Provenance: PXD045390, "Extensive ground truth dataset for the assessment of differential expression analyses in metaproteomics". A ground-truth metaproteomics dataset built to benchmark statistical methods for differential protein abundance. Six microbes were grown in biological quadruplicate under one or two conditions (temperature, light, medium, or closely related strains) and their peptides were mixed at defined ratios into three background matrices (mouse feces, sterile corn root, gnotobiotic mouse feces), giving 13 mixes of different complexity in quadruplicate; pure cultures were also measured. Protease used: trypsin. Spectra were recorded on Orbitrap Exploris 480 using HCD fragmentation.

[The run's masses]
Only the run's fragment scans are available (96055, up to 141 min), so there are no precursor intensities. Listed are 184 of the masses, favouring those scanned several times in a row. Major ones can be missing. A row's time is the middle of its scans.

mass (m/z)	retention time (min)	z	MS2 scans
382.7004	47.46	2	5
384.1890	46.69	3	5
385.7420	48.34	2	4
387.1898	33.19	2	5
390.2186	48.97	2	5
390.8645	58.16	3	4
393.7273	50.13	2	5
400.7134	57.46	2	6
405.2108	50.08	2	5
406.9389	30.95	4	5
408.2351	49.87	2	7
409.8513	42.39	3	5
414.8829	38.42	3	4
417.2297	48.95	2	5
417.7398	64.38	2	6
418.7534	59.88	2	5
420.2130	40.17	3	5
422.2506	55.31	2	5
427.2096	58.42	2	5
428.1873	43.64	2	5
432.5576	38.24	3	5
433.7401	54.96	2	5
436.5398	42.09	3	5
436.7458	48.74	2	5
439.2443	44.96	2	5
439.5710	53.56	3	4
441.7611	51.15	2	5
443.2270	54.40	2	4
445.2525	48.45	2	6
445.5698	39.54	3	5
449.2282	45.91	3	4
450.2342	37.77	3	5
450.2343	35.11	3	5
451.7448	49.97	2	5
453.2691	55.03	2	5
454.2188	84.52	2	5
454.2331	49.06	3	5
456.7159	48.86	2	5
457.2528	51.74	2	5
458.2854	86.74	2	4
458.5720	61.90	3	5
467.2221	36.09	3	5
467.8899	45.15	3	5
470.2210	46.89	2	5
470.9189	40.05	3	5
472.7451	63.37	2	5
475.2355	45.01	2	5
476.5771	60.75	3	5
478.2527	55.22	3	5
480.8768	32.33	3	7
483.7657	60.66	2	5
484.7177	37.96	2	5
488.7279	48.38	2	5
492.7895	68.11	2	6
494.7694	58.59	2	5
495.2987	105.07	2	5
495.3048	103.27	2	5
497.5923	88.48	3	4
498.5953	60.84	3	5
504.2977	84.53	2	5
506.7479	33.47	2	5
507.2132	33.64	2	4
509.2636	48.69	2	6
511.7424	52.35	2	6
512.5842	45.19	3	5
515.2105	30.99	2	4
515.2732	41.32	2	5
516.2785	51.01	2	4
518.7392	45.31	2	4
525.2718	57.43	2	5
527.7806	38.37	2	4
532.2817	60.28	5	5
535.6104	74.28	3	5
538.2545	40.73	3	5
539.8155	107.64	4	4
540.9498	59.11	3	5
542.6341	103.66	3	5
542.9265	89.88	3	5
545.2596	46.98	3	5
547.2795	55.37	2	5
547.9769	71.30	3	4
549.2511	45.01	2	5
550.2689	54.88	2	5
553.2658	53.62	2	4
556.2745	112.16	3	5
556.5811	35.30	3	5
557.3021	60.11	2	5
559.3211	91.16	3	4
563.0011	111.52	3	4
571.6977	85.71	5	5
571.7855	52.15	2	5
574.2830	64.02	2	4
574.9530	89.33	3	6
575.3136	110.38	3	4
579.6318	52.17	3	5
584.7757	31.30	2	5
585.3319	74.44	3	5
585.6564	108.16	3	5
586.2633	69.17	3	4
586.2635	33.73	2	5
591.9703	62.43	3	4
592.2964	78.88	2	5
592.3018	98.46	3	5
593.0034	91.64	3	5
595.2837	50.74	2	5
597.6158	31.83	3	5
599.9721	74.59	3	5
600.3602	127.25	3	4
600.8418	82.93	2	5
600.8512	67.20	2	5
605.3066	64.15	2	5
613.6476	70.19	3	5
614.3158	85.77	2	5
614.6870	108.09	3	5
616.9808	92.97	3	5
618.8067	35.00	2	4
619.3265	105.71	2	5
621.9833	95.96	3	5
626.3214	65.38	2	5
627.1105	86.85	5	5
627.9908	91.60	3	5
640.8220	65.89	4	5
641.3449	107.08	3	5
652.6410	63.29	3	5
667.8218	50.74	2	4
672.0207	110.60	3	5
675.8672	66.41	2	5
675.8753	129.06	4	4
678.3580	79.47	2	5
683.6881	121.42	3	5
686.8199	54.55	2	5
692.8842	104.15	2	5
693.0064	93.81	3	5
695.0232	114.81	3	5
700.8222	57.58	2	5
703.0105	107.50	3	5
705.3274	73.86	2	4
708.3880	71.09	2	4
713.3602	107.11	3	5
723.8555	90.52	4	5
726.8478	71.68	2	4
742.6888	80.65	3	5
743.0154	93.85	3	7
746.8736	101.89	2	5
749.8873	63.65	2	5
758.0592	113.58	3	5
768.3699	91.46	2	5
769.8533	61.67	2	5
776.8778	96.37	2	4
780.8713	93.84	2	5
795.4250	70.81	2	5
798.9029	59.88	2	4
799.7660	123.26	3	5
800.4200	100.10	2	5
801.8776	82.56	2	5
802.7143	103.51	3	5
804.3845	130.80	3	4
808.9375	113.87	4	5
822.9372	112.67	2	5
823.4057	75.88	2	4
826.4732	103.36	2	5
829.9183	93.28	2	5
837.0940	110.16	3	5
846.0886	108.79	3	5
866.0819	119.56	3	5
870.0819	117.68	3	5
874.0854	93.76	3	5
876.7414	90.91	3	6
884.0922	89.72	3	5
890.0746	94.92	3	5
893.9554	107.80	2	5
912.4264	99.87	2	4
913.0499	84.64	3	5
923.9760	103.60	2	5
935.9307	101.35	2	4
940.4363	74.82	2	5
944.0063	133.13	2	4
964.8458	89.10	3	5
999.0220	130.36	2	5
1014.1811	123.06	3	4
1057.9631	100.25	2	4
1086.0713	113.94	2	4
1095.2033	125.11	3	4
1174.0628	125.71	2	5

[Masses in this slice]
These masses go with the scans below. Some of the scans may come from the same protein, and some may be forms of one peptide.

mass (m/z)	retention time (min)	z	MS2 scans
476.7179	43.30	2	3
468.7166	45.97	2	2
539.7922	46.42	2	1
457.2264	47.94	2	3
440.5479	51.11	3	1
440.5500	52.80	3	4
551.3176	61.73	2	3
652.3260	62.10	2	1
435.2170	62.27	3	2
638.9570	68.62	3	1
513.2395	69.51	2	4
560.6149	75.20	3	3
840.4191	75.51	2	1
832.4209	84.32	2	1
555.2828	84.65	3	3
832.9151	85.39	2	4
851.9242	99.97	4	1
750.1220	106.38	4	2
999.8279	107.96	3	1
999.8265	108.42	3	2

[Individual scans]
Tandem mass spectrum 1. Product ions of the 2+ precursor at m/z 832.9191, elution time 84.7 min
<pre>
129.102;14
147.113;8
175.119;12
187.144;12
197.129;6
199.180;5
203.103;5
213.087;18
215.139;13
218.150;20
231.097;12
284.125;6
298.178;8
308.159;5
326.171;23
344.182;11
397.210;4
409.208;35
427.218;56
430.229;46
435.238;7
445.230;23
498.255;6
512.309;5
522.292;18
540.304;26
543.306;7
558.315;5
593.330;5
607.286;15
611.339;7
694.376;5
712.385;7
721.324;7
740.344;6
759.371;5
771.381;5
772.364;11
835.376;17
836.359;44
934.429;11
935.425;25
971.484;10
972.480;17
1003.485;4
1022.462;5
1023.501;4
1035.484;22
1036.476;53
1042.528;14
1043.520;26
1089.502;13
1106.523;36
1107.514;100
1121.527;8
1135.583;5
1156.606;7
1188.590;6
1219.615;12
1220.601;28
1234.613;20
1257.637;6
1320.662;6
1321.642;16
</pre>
Interpretation: AGISFGKDDMVIPDAK picked at isotope +1
Estimated confidence: 0.85
Assignments: y1 (147.113), y2 (218.150), y4 (430.229), y9 (1003.485), y11 (1188.590), b10 (1022.462), b11 (1121.527), b12 (1234.613), b15(2+) (759.371), y1-18 (129.102)

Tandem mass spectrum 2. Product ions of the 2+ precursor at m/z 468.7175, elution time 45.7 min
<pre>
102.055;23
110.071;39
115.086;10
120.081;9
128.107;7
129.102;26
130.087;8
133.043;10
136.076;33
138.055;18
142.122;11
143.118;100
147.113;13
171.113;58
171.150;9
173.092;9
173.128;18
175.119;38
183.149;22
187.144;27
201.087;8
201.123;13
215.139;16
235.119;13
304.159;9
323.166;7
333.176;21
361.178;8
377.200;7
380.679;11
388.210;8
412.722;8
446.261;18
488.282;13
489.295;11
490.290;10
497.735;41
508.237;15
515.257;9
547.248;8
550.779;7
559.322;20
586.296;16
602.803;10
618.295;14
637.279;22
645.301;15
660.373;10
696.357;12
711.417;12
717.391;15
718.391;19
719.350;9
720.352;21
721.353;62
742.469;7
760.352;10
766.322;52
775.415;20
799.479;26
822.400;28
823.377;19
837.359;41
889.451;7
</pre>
Interpretation: VAEEMMAR
Estimated confidence: 0.99
Assignments: y1 (175.119), y3 (377.200), y4 (508.237), y5 (637.279), y6 (766.322), y7 (837.359), b2 (171.113), a2 (143.118), imm. E (102.055)

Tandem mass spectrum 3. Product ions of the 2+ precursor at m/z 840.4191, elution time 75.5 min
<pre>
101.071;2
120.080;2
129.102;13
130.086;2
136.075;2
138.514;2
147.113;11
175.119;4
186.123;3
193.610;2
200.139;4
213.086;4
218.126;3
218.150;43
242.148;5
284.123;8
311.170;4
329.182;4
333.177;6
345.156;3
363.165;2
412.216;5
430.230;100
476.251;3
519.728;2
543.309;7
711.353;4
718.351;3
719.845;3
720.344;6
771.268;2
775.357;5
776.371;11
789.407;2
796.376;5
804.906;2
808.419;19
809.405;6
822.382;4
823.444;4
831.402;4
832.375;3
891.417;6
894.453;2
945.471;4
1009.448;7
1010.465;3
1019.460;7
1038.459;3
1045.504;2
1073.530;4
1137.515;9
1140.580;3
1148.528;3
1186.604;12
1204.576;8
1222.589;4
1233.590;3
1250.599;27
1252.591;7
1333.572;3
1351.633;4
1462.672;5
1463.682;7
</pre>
Interpretation: AGISFGKDDM[Oxidation]VIPDAK
Estimated confidence: 0.99
Assignments: y1 (147.113), y2 (218.150), y3 (333.177), y4 (430.230), y5 (543.309), y7 (789.407), y9 (1019.460), y11 (1204.576), y12 (1351.633), y13(2+) (719.845), y14(2+) (776.371), y15(2+) (804.906), b3 (242.148), b4 (329.182), b5 (476.251), b9 (891.417), b10 (1038.459), b10(2+) (519.728), b11 (1137.515), b12 (1250.599), b14 (1462.672), y1-18 (129.102), y1-17 (130.086), y2-18 (200.139), y4-18 (412.216), y11-64 (1140.580), y15-17(2+) (796.376), b4-18 (311.170), b12-64 (1186.604), b12-17 (1233.590), a2 (101.071), p-64(2+) (808.419), p-18(2+) (831.402), internal GK (186.123), internal PD (213.086), internal PDA (284.123), imm. F (120.080), b14 M+1 (1463.682)

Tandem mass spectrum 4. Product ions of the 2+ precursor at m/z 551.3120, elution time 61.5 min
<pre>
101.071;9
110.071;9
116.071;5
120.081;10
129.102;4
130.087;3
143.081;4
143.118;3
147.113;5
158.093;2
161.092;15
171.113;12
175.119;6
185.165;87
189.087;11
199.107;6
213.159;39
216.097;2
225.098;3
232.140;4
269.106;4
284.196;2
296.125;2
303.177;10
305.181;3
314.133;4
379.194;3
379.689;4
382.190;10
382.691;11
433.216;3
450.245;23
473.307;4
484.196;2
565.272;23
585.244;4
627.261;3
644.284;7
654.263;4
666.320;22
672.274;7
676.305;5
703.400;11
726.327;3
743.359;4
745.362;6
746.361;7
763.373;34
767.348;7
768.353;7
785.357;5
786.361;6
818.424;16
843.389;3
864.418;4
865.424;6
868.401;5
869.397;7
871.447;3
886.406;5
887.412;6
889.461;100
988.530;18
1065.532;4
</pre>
Interpretation: IVADTENLVK
Estimated confidence: 0.99
Assignments: y1 (147.113), y4 (473.307), y6 (703.400), y7 (818.424), y8 (889.461), y9 (988.530), b2 (213.159), b3 (284.196), b7 (743.359), y1-18 (129.102), y1-17 (130.087), y8-18 (871.447), b7-17 (726.327), a2 (185.165), internal VA-28 (143.118), internal VA (171.113)
Likely also present: TSQMHSITPTDFAGR (3+, m/z 550.26): y1 (175.119), b2 (189.087), y2 (232.140), y3 (303.177), y4 (450.245), y5 (565.272), b5 (585.244), y6 (666.320), b6 (672.274), y7 (763.373), b7 (785.357), y8 (864.418), b8 (886.406)

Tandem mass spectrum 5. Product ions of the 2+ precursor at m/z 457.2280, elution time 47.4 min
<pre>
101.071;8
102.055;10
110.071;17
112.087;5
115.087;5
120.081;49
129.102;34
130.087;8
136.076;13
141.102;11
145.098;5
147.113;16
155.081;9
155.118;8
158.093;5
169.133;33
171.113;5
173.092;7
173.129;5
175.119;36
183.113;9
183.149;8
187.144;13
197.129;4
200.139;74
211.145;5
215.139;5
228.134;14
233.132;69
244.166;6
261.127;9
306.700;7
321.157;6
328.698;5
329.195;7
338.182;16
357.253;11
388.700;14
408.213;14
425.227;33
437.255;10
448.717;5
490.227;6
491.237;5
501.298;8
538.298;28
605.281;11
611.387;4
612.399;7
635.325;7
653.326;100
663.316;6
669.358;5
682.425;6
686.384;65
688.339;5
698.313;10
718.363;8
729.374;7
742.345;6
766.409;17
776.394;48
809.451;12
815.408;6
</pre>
Interpretation: M[Oxidation]IDTVYR
Estimated confidence: 0.99
Assignments: y1 (175.119), y2 (338.182), y3 (437.255), y4 (538.298), y5 (653.326), y6 (766.409), b2 (261.127), y1-17 (158.093), y2-17 (321.157), b2-64 (197.129), a2 (233.132), p-64(2+) (425.227), p-17(2+) (448.717), imm. R-17 (112.087), imm. Y (136.076)

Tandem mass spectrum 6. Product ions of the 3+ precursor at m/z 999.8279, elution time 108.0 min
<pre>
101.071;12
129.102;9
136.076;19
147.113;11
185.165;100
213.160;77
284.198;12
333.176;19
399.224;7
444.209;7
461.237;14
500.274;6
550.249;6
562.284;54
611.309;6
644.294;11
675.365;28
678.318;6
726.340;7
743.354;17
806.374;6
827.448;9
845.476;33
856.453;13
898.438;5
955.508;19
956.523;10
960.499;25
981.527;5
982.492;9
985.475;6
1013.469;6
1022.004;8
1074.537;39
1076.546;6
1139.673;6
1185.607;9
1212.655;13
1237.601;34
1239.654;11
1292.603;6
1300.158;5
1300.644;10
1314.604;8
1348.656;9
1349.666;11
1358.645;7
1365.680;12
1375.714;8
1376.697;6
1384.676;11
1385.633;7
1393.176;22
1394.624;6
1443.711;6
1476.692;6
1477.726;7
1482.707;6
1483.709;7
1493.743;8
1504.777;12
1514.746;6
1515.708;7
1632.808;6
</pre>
Relative to scan 4, this peptide measures about 1895.85 Da heavier. Recurring here: scan 4's b2, b3, b7 and y1.
Interpretation: IVADTENLVKEYEQQYNDGLITQGEK
Estimated confidence: 0.99
Assignments: y1 (147.113), y3 (333.176), y4 (461.237), y5 (562.284), y6 (675.365), y8 (845.476), y9 (960.499), y10 (1074.537), y11 (1237.601), y12 (1365.680), y13 (1493.743), y17(2+) (1022.004), y24(2+) (1393.176), b2 (213.160), b3 (284.198), b4 (399.224), b5 (500.274), b7 (743.354), b8 (856.453), b9 (955.508), b11 (1212.655), b12 (1375.714), b13 (1504.777), b14 (1632.808), y1-18 (129.102), y4-17 (444.209), y8-18 (827.448), y12-17 (1348.656), y13-17 (1476.692), y17-17(2+) (1013.469), y24-17(2+) (1384.676), b6-18 (611.309), b7-17 (726.340), a2 (185.165), internal KEYE (550.249), imm. Q (101.071), imm. Y (136.076), y12-17 M+1 (1349.666)

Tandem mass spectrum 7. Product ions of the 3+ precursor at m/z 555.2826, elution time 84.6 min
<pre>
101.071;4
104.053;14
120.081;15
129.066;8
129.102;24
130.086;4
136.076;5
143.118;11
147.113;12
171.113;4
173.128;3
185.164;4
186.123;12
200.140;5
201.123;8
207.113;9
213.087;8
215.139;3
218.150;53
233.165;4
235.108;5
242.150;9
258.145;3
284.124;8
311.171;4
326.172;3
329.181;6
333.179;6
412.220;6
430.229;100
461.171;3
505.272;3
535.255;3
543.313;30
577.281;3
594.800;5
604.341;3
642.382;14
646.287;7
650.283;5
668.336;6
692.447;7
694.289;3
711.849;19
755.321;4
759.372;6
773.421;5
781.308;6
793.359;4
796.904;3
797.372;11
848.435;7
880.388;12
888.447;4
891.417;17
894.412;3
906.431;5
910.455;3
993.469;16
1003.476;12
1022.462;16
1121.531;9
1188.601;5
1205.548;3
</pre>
Relative to scan 3, this peptide measures about 16.00 Da lighter. Shared peaks include that scan's b3, b4, b9, y1, y2, y3, y4 and y5. Shifted by that mass: that scan's b10 to 1022.462, b11 to 1121.531, y7 to 773.421, y9 to 1003.476, y11 to 1188.601.
Interpretation: AGISFGKDDMVIPDAK
Estimated confidence: 0.99
Assignments: y1 (147.113), y2 (218.150), y3 (333.179), y4 (430.229), y5 (543.313), y6 (642.382), y7 (773.421), y8 (888.447), y9 (1003.476), y11 (1188.601), y11(2+) (594.800), y12(2+) (668.336), y13(2+) (711.849), y15(2+) (796.904), b2 (129.066), b3 (242.150), b4 (329.181), b9 (891.417), b10 (1022.462), b11 (1121.531), b15(2+) (759.372), y1-18 (129.102), y1-17 (130.086), y2-18 (200.140), y2-17 (201.123), y4-18 (412.220), b4-18 (311.171), a2 (101.071), internal GI-28 (143.118), internal GI (171.113), internal GK (186.123), internal SF-28 (207.113), internal PD (213.087), internal SF (235.108), internal GIS (258.145), internal PDA (284.124), internal IPD (326.172), internal DDMV (461.171), imm. M (104.053), imm. F (120.081)

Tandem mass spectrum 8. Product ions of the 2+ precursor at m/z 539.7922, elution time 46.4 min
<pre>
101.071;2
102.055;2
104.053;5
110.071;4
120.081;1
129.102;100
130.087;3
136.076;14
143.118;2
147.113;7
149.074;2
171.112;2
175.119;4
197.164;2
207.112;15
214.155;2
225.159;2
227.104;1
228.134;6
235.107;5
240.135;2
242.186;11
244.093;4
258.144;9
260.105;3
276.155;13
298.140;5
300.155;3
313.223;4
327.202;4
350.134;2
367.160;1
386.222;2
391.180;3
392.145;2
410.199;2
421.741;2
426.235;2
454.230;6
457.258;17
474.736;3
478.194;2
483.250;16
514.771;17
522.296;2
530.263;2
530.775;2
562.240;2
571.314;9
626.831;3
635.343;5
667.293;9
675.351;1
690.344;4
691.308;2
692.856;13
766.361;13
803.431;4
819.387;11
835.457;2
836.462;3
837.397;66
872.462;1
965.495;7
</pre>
Interpretation: IKAVEFDEK
Estimated confidence: 0.99
Assignments: y1 (147.113), y2 (276.155), y3 (391.180), y5 (667.293), y6 (766.361), y7 (837.397), y8 (965.495), y8(2+) (483.250), b2 (242.186), b3 (313.223), b7 (803.431), y1-18 (129.102), y1-17 (130.087), y2-18 (258.144), y7-18 (819.387), y7-18(2+) (410.199), y8-17(2+) (474.736), b2-17 (225.159), internal AVE (300.155), internal EFD (392.145), imm. E (102.055), imm. F (120.081)

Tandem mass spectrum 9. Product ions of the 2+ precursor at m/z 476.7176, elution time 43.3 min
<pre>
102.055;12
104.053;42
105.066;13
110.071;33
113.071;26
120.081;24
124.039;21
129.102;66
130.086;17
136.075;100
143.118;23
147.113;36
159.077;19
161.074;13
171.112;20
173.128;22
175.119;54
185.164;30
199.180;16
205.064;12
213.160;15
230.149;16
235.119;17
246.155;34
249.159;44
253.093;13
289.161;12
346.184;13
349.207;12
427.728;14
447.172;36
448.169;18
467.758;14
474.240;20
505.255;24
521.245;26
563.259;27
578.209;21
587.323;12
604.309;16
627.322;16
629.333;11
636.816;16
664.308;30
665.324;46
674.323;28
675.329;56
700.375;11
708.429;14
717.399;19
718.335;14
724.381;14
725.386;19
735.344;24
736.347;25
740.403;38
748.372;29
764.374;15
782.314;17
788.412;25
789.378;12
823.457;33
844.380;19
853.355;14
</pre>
Against scan 2, this peptide measures about 16.00 Da heavier. The peaks in common include that scan's b2 and y1. Moved by the same mass: scan 2's y6 to 782.314, y7 to 853.355.
Interpretation: VAEEM[Oxidation]MAR
Estimated confidence: 0.55
Other possibilities: VAEEMM[Oxidation]AR (confidence 0.35)
Positional isomers that this scan does not fully resolve.
Assignments for the leading candidate: y1 (175.119), y2 (246.155), y6 (782.314), y7 (853.355), b2 (171.112), a2 (143.118), imm. E (102.055), imm. M (104.053)
Likely also present: DHGHMLATGMEAR (3+, m/z 475.88): b2 (253.093), b4 (447.172), y5 (563.259), b5 (578.209), y6 (664.308), y7 (735.344)

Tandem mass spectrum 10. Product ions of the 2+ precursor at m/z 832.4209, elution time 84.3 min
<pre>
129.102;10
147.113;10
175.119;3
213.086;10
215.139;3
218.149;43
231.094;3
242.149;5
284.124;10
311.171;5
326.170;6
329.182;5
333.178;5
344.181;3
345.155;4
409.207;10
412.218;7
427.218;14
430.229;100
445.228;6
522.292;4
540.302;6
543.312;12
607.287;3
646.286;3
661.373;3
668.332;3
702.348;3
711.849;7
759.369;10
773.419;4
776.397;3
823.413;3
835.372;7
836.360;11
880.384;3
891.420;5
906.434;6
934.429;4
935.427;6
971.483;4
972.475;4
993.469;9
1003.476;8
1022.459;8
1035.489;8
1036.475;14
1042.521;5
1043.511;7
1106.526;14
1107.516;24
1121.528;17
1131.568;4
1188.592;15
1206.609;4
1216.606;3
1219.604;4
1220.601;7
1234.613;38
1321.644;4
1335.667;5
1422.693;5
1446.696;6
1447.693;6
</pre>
The same neutral mass as scan 7, in a different charge state and at about the same time. Recurring here: scan 7's y3, y4, y5, y7, y9, y11, y12(2+) and y13(2+).
Interpretation: AGISFGKDDMVIPDAK
Estimated confidence: 0.99
Assignments: y1 (147.113), y2 (218.149), y3 (333.178), y4 (430.229), y5 (543.312), y7 (773.419), y9 (1003.476), y10 (1131.568), y11 (1188.592), y12 (1335.667), y12(2+) (668.332), y13 (1422.693), y13(2+) (711.849), b3 (242.149), b4 (329.182), b7 (661.373), b8 (776.397), b9 (891.420), b10 (1022.459), b11 (1121.528), b12 (1234.613), b14 (1446.696), b15(2+) (759.369), y1-18 (129.102), y4-18 (412.218), b4-18 (311.171), b12-18 (1216.606), p-18(2+) (823.413), internal PD (213.086), internal PDA (284.124), internal IPD (326.170), b14 M+1 (1447.693)

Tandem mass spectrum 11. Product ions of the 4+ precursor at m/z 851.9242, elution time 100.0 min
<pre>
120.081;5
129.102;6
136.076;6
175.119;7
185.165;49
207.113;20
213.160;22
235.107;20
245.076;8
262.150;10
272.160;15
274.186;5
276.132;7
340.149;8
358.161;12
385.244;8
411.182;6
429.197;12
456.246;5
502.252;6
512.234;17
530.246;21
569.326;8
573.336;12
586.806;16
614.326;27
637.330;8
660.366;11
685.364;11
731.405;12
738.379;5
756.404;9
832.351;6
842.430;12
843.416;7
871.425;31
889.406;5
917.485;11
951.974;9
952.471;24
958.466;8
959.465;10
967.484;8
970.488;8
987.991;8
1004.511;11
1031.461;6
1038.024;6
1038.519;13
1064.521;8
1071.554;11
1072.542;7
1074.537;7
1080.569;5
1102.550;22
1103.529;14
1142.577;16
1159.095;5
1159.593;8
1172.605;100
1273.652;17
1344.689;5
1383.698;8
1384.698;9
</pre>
Interpretation: IVADTENLVKEYEQQYNDGLITQGEKYNK picked at isotope +2
Estimated confidence: 0.50
Assignments: y6 (738.379), y8 (967.484), y9 (1080.569), b2 (213.160), y1-18 (129.102), a2 (185.165), imm. Y (136.076)

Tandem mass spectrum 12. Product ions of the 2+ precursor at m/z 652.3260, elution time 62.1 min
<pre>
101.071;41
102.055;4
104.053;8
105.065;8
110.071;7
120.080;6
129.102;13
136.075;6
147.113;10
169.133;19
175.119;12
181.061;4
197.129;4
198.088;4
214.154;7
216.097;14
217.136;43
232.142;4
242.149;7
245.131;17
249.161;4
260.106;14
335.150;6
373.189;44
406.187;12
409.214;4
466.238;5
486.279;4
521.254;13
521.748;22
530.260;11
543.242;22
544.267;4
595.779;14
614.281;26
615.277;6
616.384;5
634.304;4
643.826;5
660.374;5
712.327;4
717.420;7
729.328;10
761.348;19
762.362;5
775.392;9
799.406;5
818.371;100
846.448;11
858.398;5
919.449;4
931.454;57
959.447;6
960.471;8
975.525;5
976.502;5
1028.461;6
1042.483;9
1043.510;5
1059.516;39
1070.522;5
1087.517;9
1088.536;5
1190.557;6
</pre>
Interpretation: IMQLGFAHAC[Carbamidomethyl]R
Estimated confidence: 0.99
Assignments: y1 (175.119), y2 (335.150), y3 (406.187), y4 (543.242), y5 (614.281), y6 (761.348), y7 (818.371), y8 (931.454), y9 (1059.516), y9(2+) (530.260), y10 (1190.557), y10(2+) (595.779), b2 (245.131), b3 (373.189), y9-17 (1042.483), y9-17(2+) (521.748), a2 (217.136), internal QL-28 (214.154), internal QL (242.149), internal MQ (260.106), imm. Q (101.071), imm. M (104.053), imm. H (110.071), imm. F (120.080)

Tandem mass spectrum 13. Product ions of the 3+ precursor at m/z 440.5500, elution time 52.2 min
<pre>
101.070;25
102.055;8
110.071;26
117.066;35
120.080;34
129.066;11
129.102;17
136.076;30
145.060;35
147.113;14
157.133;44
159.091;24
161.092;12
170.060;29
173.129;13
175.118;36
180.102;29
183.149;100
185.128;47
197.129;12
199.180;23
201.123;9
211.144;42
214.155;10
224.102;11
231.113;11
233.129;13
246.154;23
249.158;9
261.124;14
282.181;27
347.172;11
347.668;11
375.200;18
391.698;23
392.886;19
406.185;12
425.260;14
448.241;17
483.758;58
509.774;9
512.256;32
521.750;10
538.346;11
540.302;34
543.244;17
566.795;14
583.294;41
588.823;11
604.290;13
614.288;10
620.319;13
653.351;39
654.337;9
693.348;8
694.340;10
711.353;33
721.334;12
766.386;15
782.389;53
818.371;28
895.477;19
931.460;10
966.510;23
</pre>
Against scan 12, the neutral mass is about 15.99 Da heavier. Shared peaks include that scan's y1, y3, y4, y7 and y8. Moved by the same mass: scan 12's b2 to 261.124.
Interpretation: IM[Oxidation]QLGFAHAC[Carbamidomethyl]R
Estimated confidence: 0.90
Assignments: y1 (175.118), y3 (406.185), y4 (543.244), y7 (818.371), y8 (931.460), b2 (261.124), y9-17(2+) (521.750), b2-64 (197.129), a2 (233.129), imm. Q (101.070), imm. H (110.071), imm. F (120.080)
Likely also present: GSPLALAQAHEAR (3+, m/z 440.91): b2 (145.060), y2 (246.154), y3 (375.200), y4 (512.256), y5 (583.294), y6 (711.353), y7 (782.389), y8 (895.477), y9 (966.510)

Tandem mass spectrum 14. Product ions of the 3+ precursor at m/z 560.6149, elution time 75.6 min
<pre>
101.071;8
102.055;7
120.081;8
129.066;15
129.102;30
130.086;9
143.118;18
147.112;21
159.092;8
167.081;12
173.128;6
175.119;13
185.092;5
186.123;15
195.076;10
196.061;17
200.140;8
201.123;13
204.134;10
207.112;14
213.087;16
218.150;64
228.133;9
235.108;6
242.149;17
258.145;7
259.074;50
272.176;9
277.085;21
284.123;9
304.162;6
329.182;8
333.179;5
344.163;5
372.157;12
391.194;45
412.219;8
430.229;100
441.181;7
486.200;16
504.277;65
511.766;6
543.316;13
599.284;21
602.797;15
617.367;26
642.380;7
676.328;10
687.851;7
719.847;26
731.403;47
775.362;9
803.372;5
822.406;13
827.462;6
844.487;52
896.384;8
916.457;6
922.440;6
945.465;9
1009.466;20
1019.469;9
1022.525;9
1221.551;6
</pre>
Same neutral mass as scan 3, in a different charge state and at about the same time. Shared peaks include that scan's b4, y1, y2, y3, y4, y5, y9 and y13(2+).
Interpretation: AGISFGKDDM[Oxidation]VIPDAK
Estimated confidence: 0.99
Assignments: y1 (147.112), y2 (218.150), y3 (333.179), y4 (430.229), y5 (543.316), y6 (642.380), y9 (1019.469), y11(2+) (602.797), y12(2+) (676.328), y13(2+) (719.847), b2 (129.066), b3 (242.149), b4 (329.182), y1-18 (129.102), y1-17 (130.086), y2-18 (200.140), y2-17 (201.123), y4-18 (412.219), y13-64(2+) (687.851), a2 (101.071), internal GIS (258.145), internal PDA (284.123), imm. F (120.081)

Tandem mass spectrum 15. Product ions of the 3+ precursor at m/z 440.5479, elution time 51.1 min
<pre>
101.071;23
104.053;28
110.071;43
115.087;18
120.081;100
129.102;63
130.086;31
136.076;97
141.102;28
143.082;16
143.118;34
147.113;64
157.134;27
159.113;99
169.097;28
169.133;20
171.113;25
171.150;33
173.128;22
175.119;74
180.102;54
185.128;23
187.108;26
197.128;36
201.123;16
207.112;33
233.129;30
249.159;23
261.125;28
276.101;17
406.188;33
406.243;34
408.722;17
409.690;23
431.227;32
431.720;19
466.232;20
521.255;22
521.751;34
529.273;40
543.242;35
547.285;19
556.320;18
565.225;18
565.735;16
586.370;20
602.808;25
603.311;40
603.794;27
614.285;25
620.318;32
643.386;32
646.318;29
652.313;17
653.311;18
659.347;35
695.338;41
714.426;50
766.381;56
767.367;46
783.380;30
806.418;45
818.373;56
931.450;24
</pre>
Same precursor as scan 13. Shared peaks include scan 13's b2, y1, y3, y4, y7 and y8.
Interpretation: IM[Oxidation]QLGFAHAC[Carbamidomethyl]R
Estimated confidence: 0.99
Assignments: y1 (175.119), y3 (406.188), y4 (543.242), y5 (614.285), y7 (818.373), y7(2+) (409.690), y8 (931.450), y8(2+) (466.232), b2 (261.125), y9-17(2+) (521.751), b2-64 (197.128), a2 (233.129), imm. Q (101.071), imm. M (104.053), imm. H (110.071), imm. F (120.081)

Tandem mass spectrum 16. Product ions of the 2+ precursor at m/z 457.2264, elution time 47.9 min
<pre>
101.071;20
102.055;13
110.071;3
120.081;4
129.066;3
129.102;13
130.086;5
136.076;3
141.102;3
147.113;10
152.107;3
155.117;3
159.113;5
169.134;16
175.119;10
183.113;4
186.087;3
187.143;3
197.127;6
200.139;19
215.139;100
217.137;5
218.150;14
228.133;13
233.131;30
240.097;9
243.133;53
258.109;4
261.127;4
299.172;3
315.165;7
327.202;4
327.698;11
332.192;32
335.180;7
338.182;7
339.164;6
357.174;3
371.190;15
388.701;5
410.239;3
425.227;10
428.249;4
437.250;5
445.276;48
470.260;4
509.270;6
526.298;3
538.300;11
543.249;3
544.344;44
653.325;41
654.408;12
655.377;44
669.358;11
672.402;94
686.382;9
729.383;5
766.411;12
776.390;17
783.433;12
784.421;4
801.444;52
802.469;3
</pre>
The same precursor as scan 5. Recurring here: that scan's b2, y1, y2, y3, y4, y5 and y6.
Interpretation: M[Oxidation]IDTVYR
Estimated confidence: 0.90
Assignments: y1 (175.119), y2 (338.182), y3 (437.250), y4 (538.300), y5 (653.325), y6 (766.411), b2 (261.127), b2-64 (197.127), a2 (233.131), p-64(2+) (425.227), imm. Y (136.076)
Likely also present: LEQVLNAK (2+, m/z 457.77): y1 (147.113), y2 (218.150), b2 (243.133), y3 (332.192), b3 (371.190), y4 (445.276), b4 (470.260), y5 (544.344), y6 (672.402), y7 (801.444)

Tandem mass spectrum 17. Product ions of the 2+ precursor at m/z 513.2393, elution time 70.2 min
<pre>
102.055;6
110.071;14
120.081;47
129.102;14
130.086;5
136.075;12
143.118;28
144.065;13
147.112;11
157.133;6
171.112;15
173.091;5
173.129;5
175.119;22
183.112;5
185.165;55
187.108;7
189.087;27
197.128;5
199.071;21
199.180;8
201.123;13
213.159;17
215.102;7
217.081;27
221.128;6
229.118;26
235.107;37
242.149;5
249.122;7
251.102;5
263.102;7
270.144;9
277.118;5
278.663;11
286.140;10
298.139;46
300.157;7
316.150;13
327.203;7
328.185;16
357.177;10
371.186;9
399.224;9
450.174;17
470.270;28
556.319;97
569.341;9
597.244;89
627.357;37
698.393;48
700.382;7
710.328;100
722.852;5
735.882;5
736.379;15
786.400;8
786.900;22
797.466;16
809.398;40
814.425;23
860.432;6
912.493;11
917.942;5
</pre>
Interpretation: DTVIFC[Carbamidomethyl]DR
Estimated confidence: 0.99
Assignments: y1 (175.119), y3 (450.174), y4 (597.244), y5 (710.328), y6 (809.398), b2 (217.081), b3 (316.150), b2-18 (199.071), b3-18 (298.139), a2 (189.087), imm. F (120.081)

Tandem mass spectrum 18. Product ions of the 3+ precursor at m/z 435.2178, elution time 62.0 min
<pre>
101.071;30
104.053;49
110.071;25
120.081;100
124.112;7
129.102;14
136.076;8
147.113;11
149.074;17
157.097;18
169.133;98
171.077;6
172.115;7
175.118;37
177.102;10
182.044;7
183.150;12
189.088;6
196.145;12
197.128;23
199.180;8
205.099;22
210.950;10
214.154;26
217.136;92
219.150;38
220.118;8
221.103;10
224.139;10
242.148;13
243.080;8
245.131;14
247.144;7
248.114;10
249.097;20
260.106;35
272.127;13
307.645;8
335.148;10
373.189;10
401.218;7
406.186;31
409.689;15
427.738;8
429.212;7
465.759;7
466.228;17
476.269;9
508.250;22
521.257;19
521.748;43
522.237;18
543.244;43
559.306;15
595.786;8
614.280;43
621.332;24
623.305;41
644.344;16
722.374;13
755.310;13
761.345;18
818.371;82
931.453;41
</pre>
Same neutral mass as scan 12, at another charge and at about the same time. Recurring here: scan 12's y1, y2, y3, y4, y5, y6, y7 and y8.
Interpretation: IMQLGFAHAC[Carbamidomethyl]R
Estimated confidence: 0.99
Assignments: y1 (175.118), y2 (335.148), y3 (406.186), y4 (543.244), y4(2+) (272.127), y5 (614.280), y5(2+) (307.645), y6 (761.345), y7 (818.371), y7(2+) (409.689), y8 (931.453), y8(2+) (466.228), b2 (245.131), b3 (373.189), y9-17(2+) (521.748), a2 (217.136), p-18(3+) (429.212), internal QL-28 (214.154), internal QL (242.148), internal MQ (260.106), imm. Q (101.071), imm. M (104.053), imm. H (110.071), imm. F (120.081)

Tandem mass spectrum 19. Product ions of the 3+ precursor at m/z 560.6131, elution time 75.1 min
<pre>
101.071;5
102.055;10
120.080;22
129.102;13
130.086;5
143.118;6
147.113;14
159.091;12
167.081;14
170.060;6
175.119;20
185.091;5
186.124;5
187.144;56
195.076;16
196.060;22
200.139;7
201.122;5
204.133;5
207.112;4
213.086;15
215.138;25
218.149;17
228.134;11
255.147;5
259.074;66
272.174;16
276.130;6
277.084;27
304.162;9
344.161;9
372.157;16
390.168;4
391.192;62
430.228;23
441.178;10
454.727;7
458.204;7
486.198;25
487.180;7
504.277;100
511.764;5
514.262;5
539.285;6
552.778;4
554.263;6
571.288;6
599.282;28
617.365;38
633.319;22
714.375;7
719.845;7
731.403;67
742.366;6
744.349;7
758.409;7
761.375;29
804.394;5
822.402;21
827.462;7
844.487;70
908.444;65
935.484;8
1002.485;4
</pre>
The same precursor as scan 14. Recurring here: that scan's y1, y2, y4 and y13(2+).
Interpretation: AGISFGKDDM[Oxidation]VIPDAK
Estimated confidence: 0.90
Assignments: y1 (147.113), y2 (218.149), y4 (430.228), y13(2+) (719.845), y1-18 (129.102), y1-17 (130.086), y2-18 (200.139), y2-17 (201.122), a2 (101.071), p-64(3+) (539.285), imm. F (120.080)

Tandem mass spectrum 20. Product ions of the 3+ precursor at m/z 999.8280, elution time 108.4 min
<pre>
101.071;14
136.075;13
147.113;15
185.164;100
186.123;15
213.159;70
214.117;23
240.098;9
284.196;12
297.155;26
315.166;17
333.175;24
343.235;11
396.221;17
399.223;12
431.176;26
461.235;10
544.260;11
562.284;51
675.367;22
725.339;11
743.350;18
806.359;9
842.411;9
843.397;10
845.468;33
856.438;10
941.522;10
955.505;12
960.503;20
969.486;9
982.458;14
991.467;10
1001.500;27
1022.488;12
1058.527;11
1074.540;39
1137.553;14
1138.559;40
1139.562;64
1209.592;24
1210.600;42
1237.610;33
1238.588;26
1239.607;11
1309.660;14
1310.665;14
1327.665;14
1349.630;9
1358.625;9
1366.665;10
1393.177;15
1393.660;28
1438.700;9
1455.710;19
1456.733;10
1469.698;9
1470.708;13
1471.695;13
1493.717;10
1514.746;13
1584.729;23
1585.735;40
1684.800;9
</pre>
The same precursor as scan 6 and at about the same time. Shared peaks include that scan's y4, y5, y6, y8, y9, y10, y11 and y13.
Interpretation: IVADTENLVKEYEQQYNDGLITQGEK
Estimated confidence: 0.99
Assignments: y1 (147.113), y3 (333.175), y4 (461.235), y5 (562.284), y6 (675.367), y8 (845.468), y9 (960.503), y10 (1074.540), y11 (1237.610), y13 (1493.717), b2 (213.159), b3 (284.196), b4 (399.223), b7 (743.350), b8 (856.438), b9 (955.505), y3-18 (315.166), b7-18 (725.339), b21-18(2+) (1209.592), a2 (185.164), imm. Q (101.071), imm. Y (136.075)

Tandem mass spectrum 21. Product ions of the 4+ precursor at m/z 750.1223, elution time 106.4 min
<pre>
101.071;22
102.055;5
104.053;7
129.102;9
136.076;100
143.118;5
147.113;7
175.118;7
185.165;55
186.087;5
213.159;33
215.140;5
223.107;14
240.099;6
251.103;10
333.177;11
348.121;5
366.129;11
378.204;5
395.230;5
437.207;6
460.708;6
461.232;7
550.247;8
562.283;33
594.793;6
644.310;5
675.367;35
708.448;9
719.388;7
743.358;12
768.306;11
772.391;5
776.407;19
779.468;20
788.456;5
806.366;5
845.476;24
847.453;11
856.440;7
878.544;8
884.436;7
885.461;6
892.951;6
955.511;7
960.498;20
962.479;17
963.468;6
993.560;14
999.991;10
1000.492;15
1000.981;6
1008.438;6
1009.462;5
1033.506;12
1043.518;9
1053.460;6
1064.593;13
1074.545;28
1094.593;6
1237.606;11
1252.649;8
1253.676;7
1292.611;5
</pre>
Same neutral mass as scan 6, in a different charge state, but 2 min earlier. Recurring here: scan 6's y3, y4, y5, y6, y8, y9, y10 and y11.
Interpretation: IVADTENLVKEYEQQYNDGLITQGEK
Estimated confidence: 0.99
Assignments: y1 (147.113), y3 (333.177), y4 (461.232), y5 (562.283), y6 (675.367), y7 (788.456), y8 (845.476), y9 (960.498), y10 (1074.545), y11 (1237.606), b2 (213.159), b7 (743.358), b8 (856.440), b9 (955.511), b16(2+) (962.479), y1-18 (129.102), a2 (185.165), internal IT (215.140), imm. Q (101.071), imm. E (102.055), imm. Y (136.076)
Likely also present: ANSGHPGM[Oxidation]PMGMADVATVLFTK (3+, m/z 750.02): b2 (186.087), y3 (395.230), b8 (768.306), y7 (779.468), y9 (993.560), y10 (1064.593)

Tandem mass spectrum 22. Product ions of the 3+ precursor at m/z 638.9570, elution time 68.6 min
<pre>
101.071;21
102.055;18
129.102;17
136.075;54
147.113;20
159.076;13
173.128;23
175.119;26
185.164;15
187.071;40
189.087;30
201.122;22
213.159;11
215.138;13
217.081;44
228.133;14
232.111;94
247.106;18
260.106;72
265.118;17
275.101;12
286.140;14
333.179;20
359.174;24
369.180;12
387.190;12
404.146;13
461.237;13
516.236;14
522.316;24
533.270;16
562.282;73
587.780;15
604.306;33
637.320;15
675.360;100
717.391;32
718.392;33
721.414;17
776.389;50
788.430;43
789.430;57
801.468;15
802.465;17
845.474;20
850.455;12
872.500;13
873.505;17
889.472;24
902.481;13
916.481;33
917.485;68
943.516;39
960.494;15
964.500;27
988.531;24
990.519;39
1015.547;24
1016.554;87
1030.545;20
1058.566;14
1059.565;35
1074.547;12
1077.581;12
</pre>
Relative to scan 21, this peptide measures about 1082.61 Da lighter. Shared peaks include scan 21's y1, y3, y4, y5, y6, y8, y9 and y10.
Interpretation: EYEQQYNDGLITQGEK
Estimated confidence: 0.90
Assignments: y1 (147.113), y3 (333.179), y4 (461.237), y5 (562.282), y6 (675.360), y8 (845.474), y9 (960.494), y10 (1074.547), y1-18 (129.102), b2-18 (275.101), b3-18 (404.146), a1 (102.055), a2 (265.118), internal DGL (286.140), imm. Q (101.071), imm. Y (136.075)
Likely also present: C[Carbamidomethyl]VVQALAAETGR (2+, m/z 637.83): y1 (175.119), b2 (260.106), b3 (359.174), y5 (533.270), y6 (604.306), y7 (717.391), y8 (788.430), y9 (916.481), y10 (1015.547)

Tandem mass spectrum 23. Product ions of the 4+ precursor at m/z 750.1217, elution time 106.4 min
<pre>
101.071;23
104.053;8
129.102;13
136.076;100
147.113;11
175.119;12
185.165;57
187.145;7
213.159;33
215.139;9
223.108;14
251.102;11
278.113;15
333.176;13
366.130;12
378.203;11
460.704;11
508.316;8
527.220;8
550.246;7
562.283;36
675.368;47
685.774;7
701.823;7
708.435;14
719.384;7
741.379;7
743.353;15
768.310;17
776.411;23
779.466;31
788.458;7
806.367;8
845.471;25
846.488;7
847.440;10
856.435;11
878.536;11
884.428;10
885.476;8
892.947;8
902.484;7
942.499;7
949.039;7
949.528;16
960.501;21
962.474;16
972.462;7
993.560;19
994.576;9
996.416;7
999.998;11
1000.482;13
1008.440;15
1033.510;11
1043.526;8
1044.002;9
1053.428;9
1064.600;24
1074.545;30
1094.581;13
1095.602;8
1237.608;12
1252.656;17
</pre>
The same precursor as scan 21 and at about the same time. Recurring here: scan 21's y3, y5, y6, y7, y8, y9, y10 and y11.
Interpretation: IVADTENLVKEYEQQYNDGLITQGEK
Estimated confidence: 0.90
Assignments: y1 (147.113), y3 (333.176), y5 (562.283), y6 (675.368), y7 (788.458), y8 (845.471), y9 (960.501), y10 (1074.545), y11 (1237.608), b2 (213.159), b7 (743.353), b8 (856.435), b16(2+) (962.474), y1-18 (129.102), y9-18 (942.499), a2 (185.165), internal IT-28 (187.145), internal IT (215.139), internal YN (278.113), imm. Q (101.071), imm. Y (136.076)
Likely also present: ANSGHPGM[Oxidation]PMGMADVATVLFTK (3+, m/z 750.02): y4 (508.316), b8 (768.310), y7 (779.466), y8 (878.536), y9 (993.560), b11 (1053.428), y10 (1064.600), y12 (1252.656)

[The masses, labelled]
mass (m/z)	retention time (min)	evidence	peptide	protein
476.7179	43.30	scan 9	VAEEM[Oxidation]MAR (site uncertain)	rpoC
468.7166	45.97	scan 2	VAEEMMAR	rpoC
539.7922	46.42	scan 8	IKAVEFDEK	rpoC
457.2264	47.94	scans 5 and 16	M[Oxidation]IDTVYR	rpoC
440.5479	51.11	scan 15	IM[Oxidation]QLGFAHAC[Carbamidomethyl]R	rpoC
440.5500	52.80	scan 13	IM[Oxidation]QLGFAHAC[Carbamidomethyl]R	rpoC
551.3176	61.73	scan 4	IVADTENLVK	rpoC
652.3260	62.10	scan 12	IMQLGFAHAC[Carbamidomethyl]R	rpoC
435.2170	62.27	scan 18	IMQLGFAHAC[Carbamidomethyl]R	rpoC
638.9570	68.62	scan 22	EYEQQYNDGLITQGEK	rpoC
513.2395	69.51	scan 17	DTVIFC[Carbamidomethyl]DR	rpoC
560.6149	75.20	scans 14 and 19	AGISFGKDDM[Oxidation]VIPDAK	rpoC
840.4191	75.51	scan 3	AGISFGKDDM[Oxidation]VIPDAK	rpoC
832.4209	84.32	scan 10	AGISFGKDDMVIPDAK	rpoC
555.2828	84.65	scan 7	AGISFGKDDMVIPDAK	rpoC
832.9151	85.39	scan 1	AGISFGKDDMVIPDAK picked at isotope +1	rpoC
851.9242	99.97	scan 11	IVADTENLVKEYEQQYNDGLITQGEKYNK picked at isotope +2 (uncertain)	rpoC, if the peptide is right
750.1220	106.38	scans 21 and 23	IVADTENLVKEYEQQYNDGLITQGEK	rpoC
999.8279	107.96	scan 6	IVADTENLVKEYEQQYNDGLITQGEK	rpoC
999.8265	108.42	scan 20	IVADTENLVKEYEQQYNDGLITQGEK	rpoC

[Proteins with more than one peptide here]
- Scans 1, 2, 3, 4, 5, 6, 7, 8, 9, 10, 12, 13, 14, 15, 16, 17, 18, 19, 20, 21, 22 and 23: 9 peptides of DNA-directed RNA polymerase subunit beta' (rpoC, Q1MIE8, Rhizobium johnstonii). These scans cover residues 604-610, 616-650, 653-678 and 693-709 of its 1402 residues. Scan 11 may belong here too.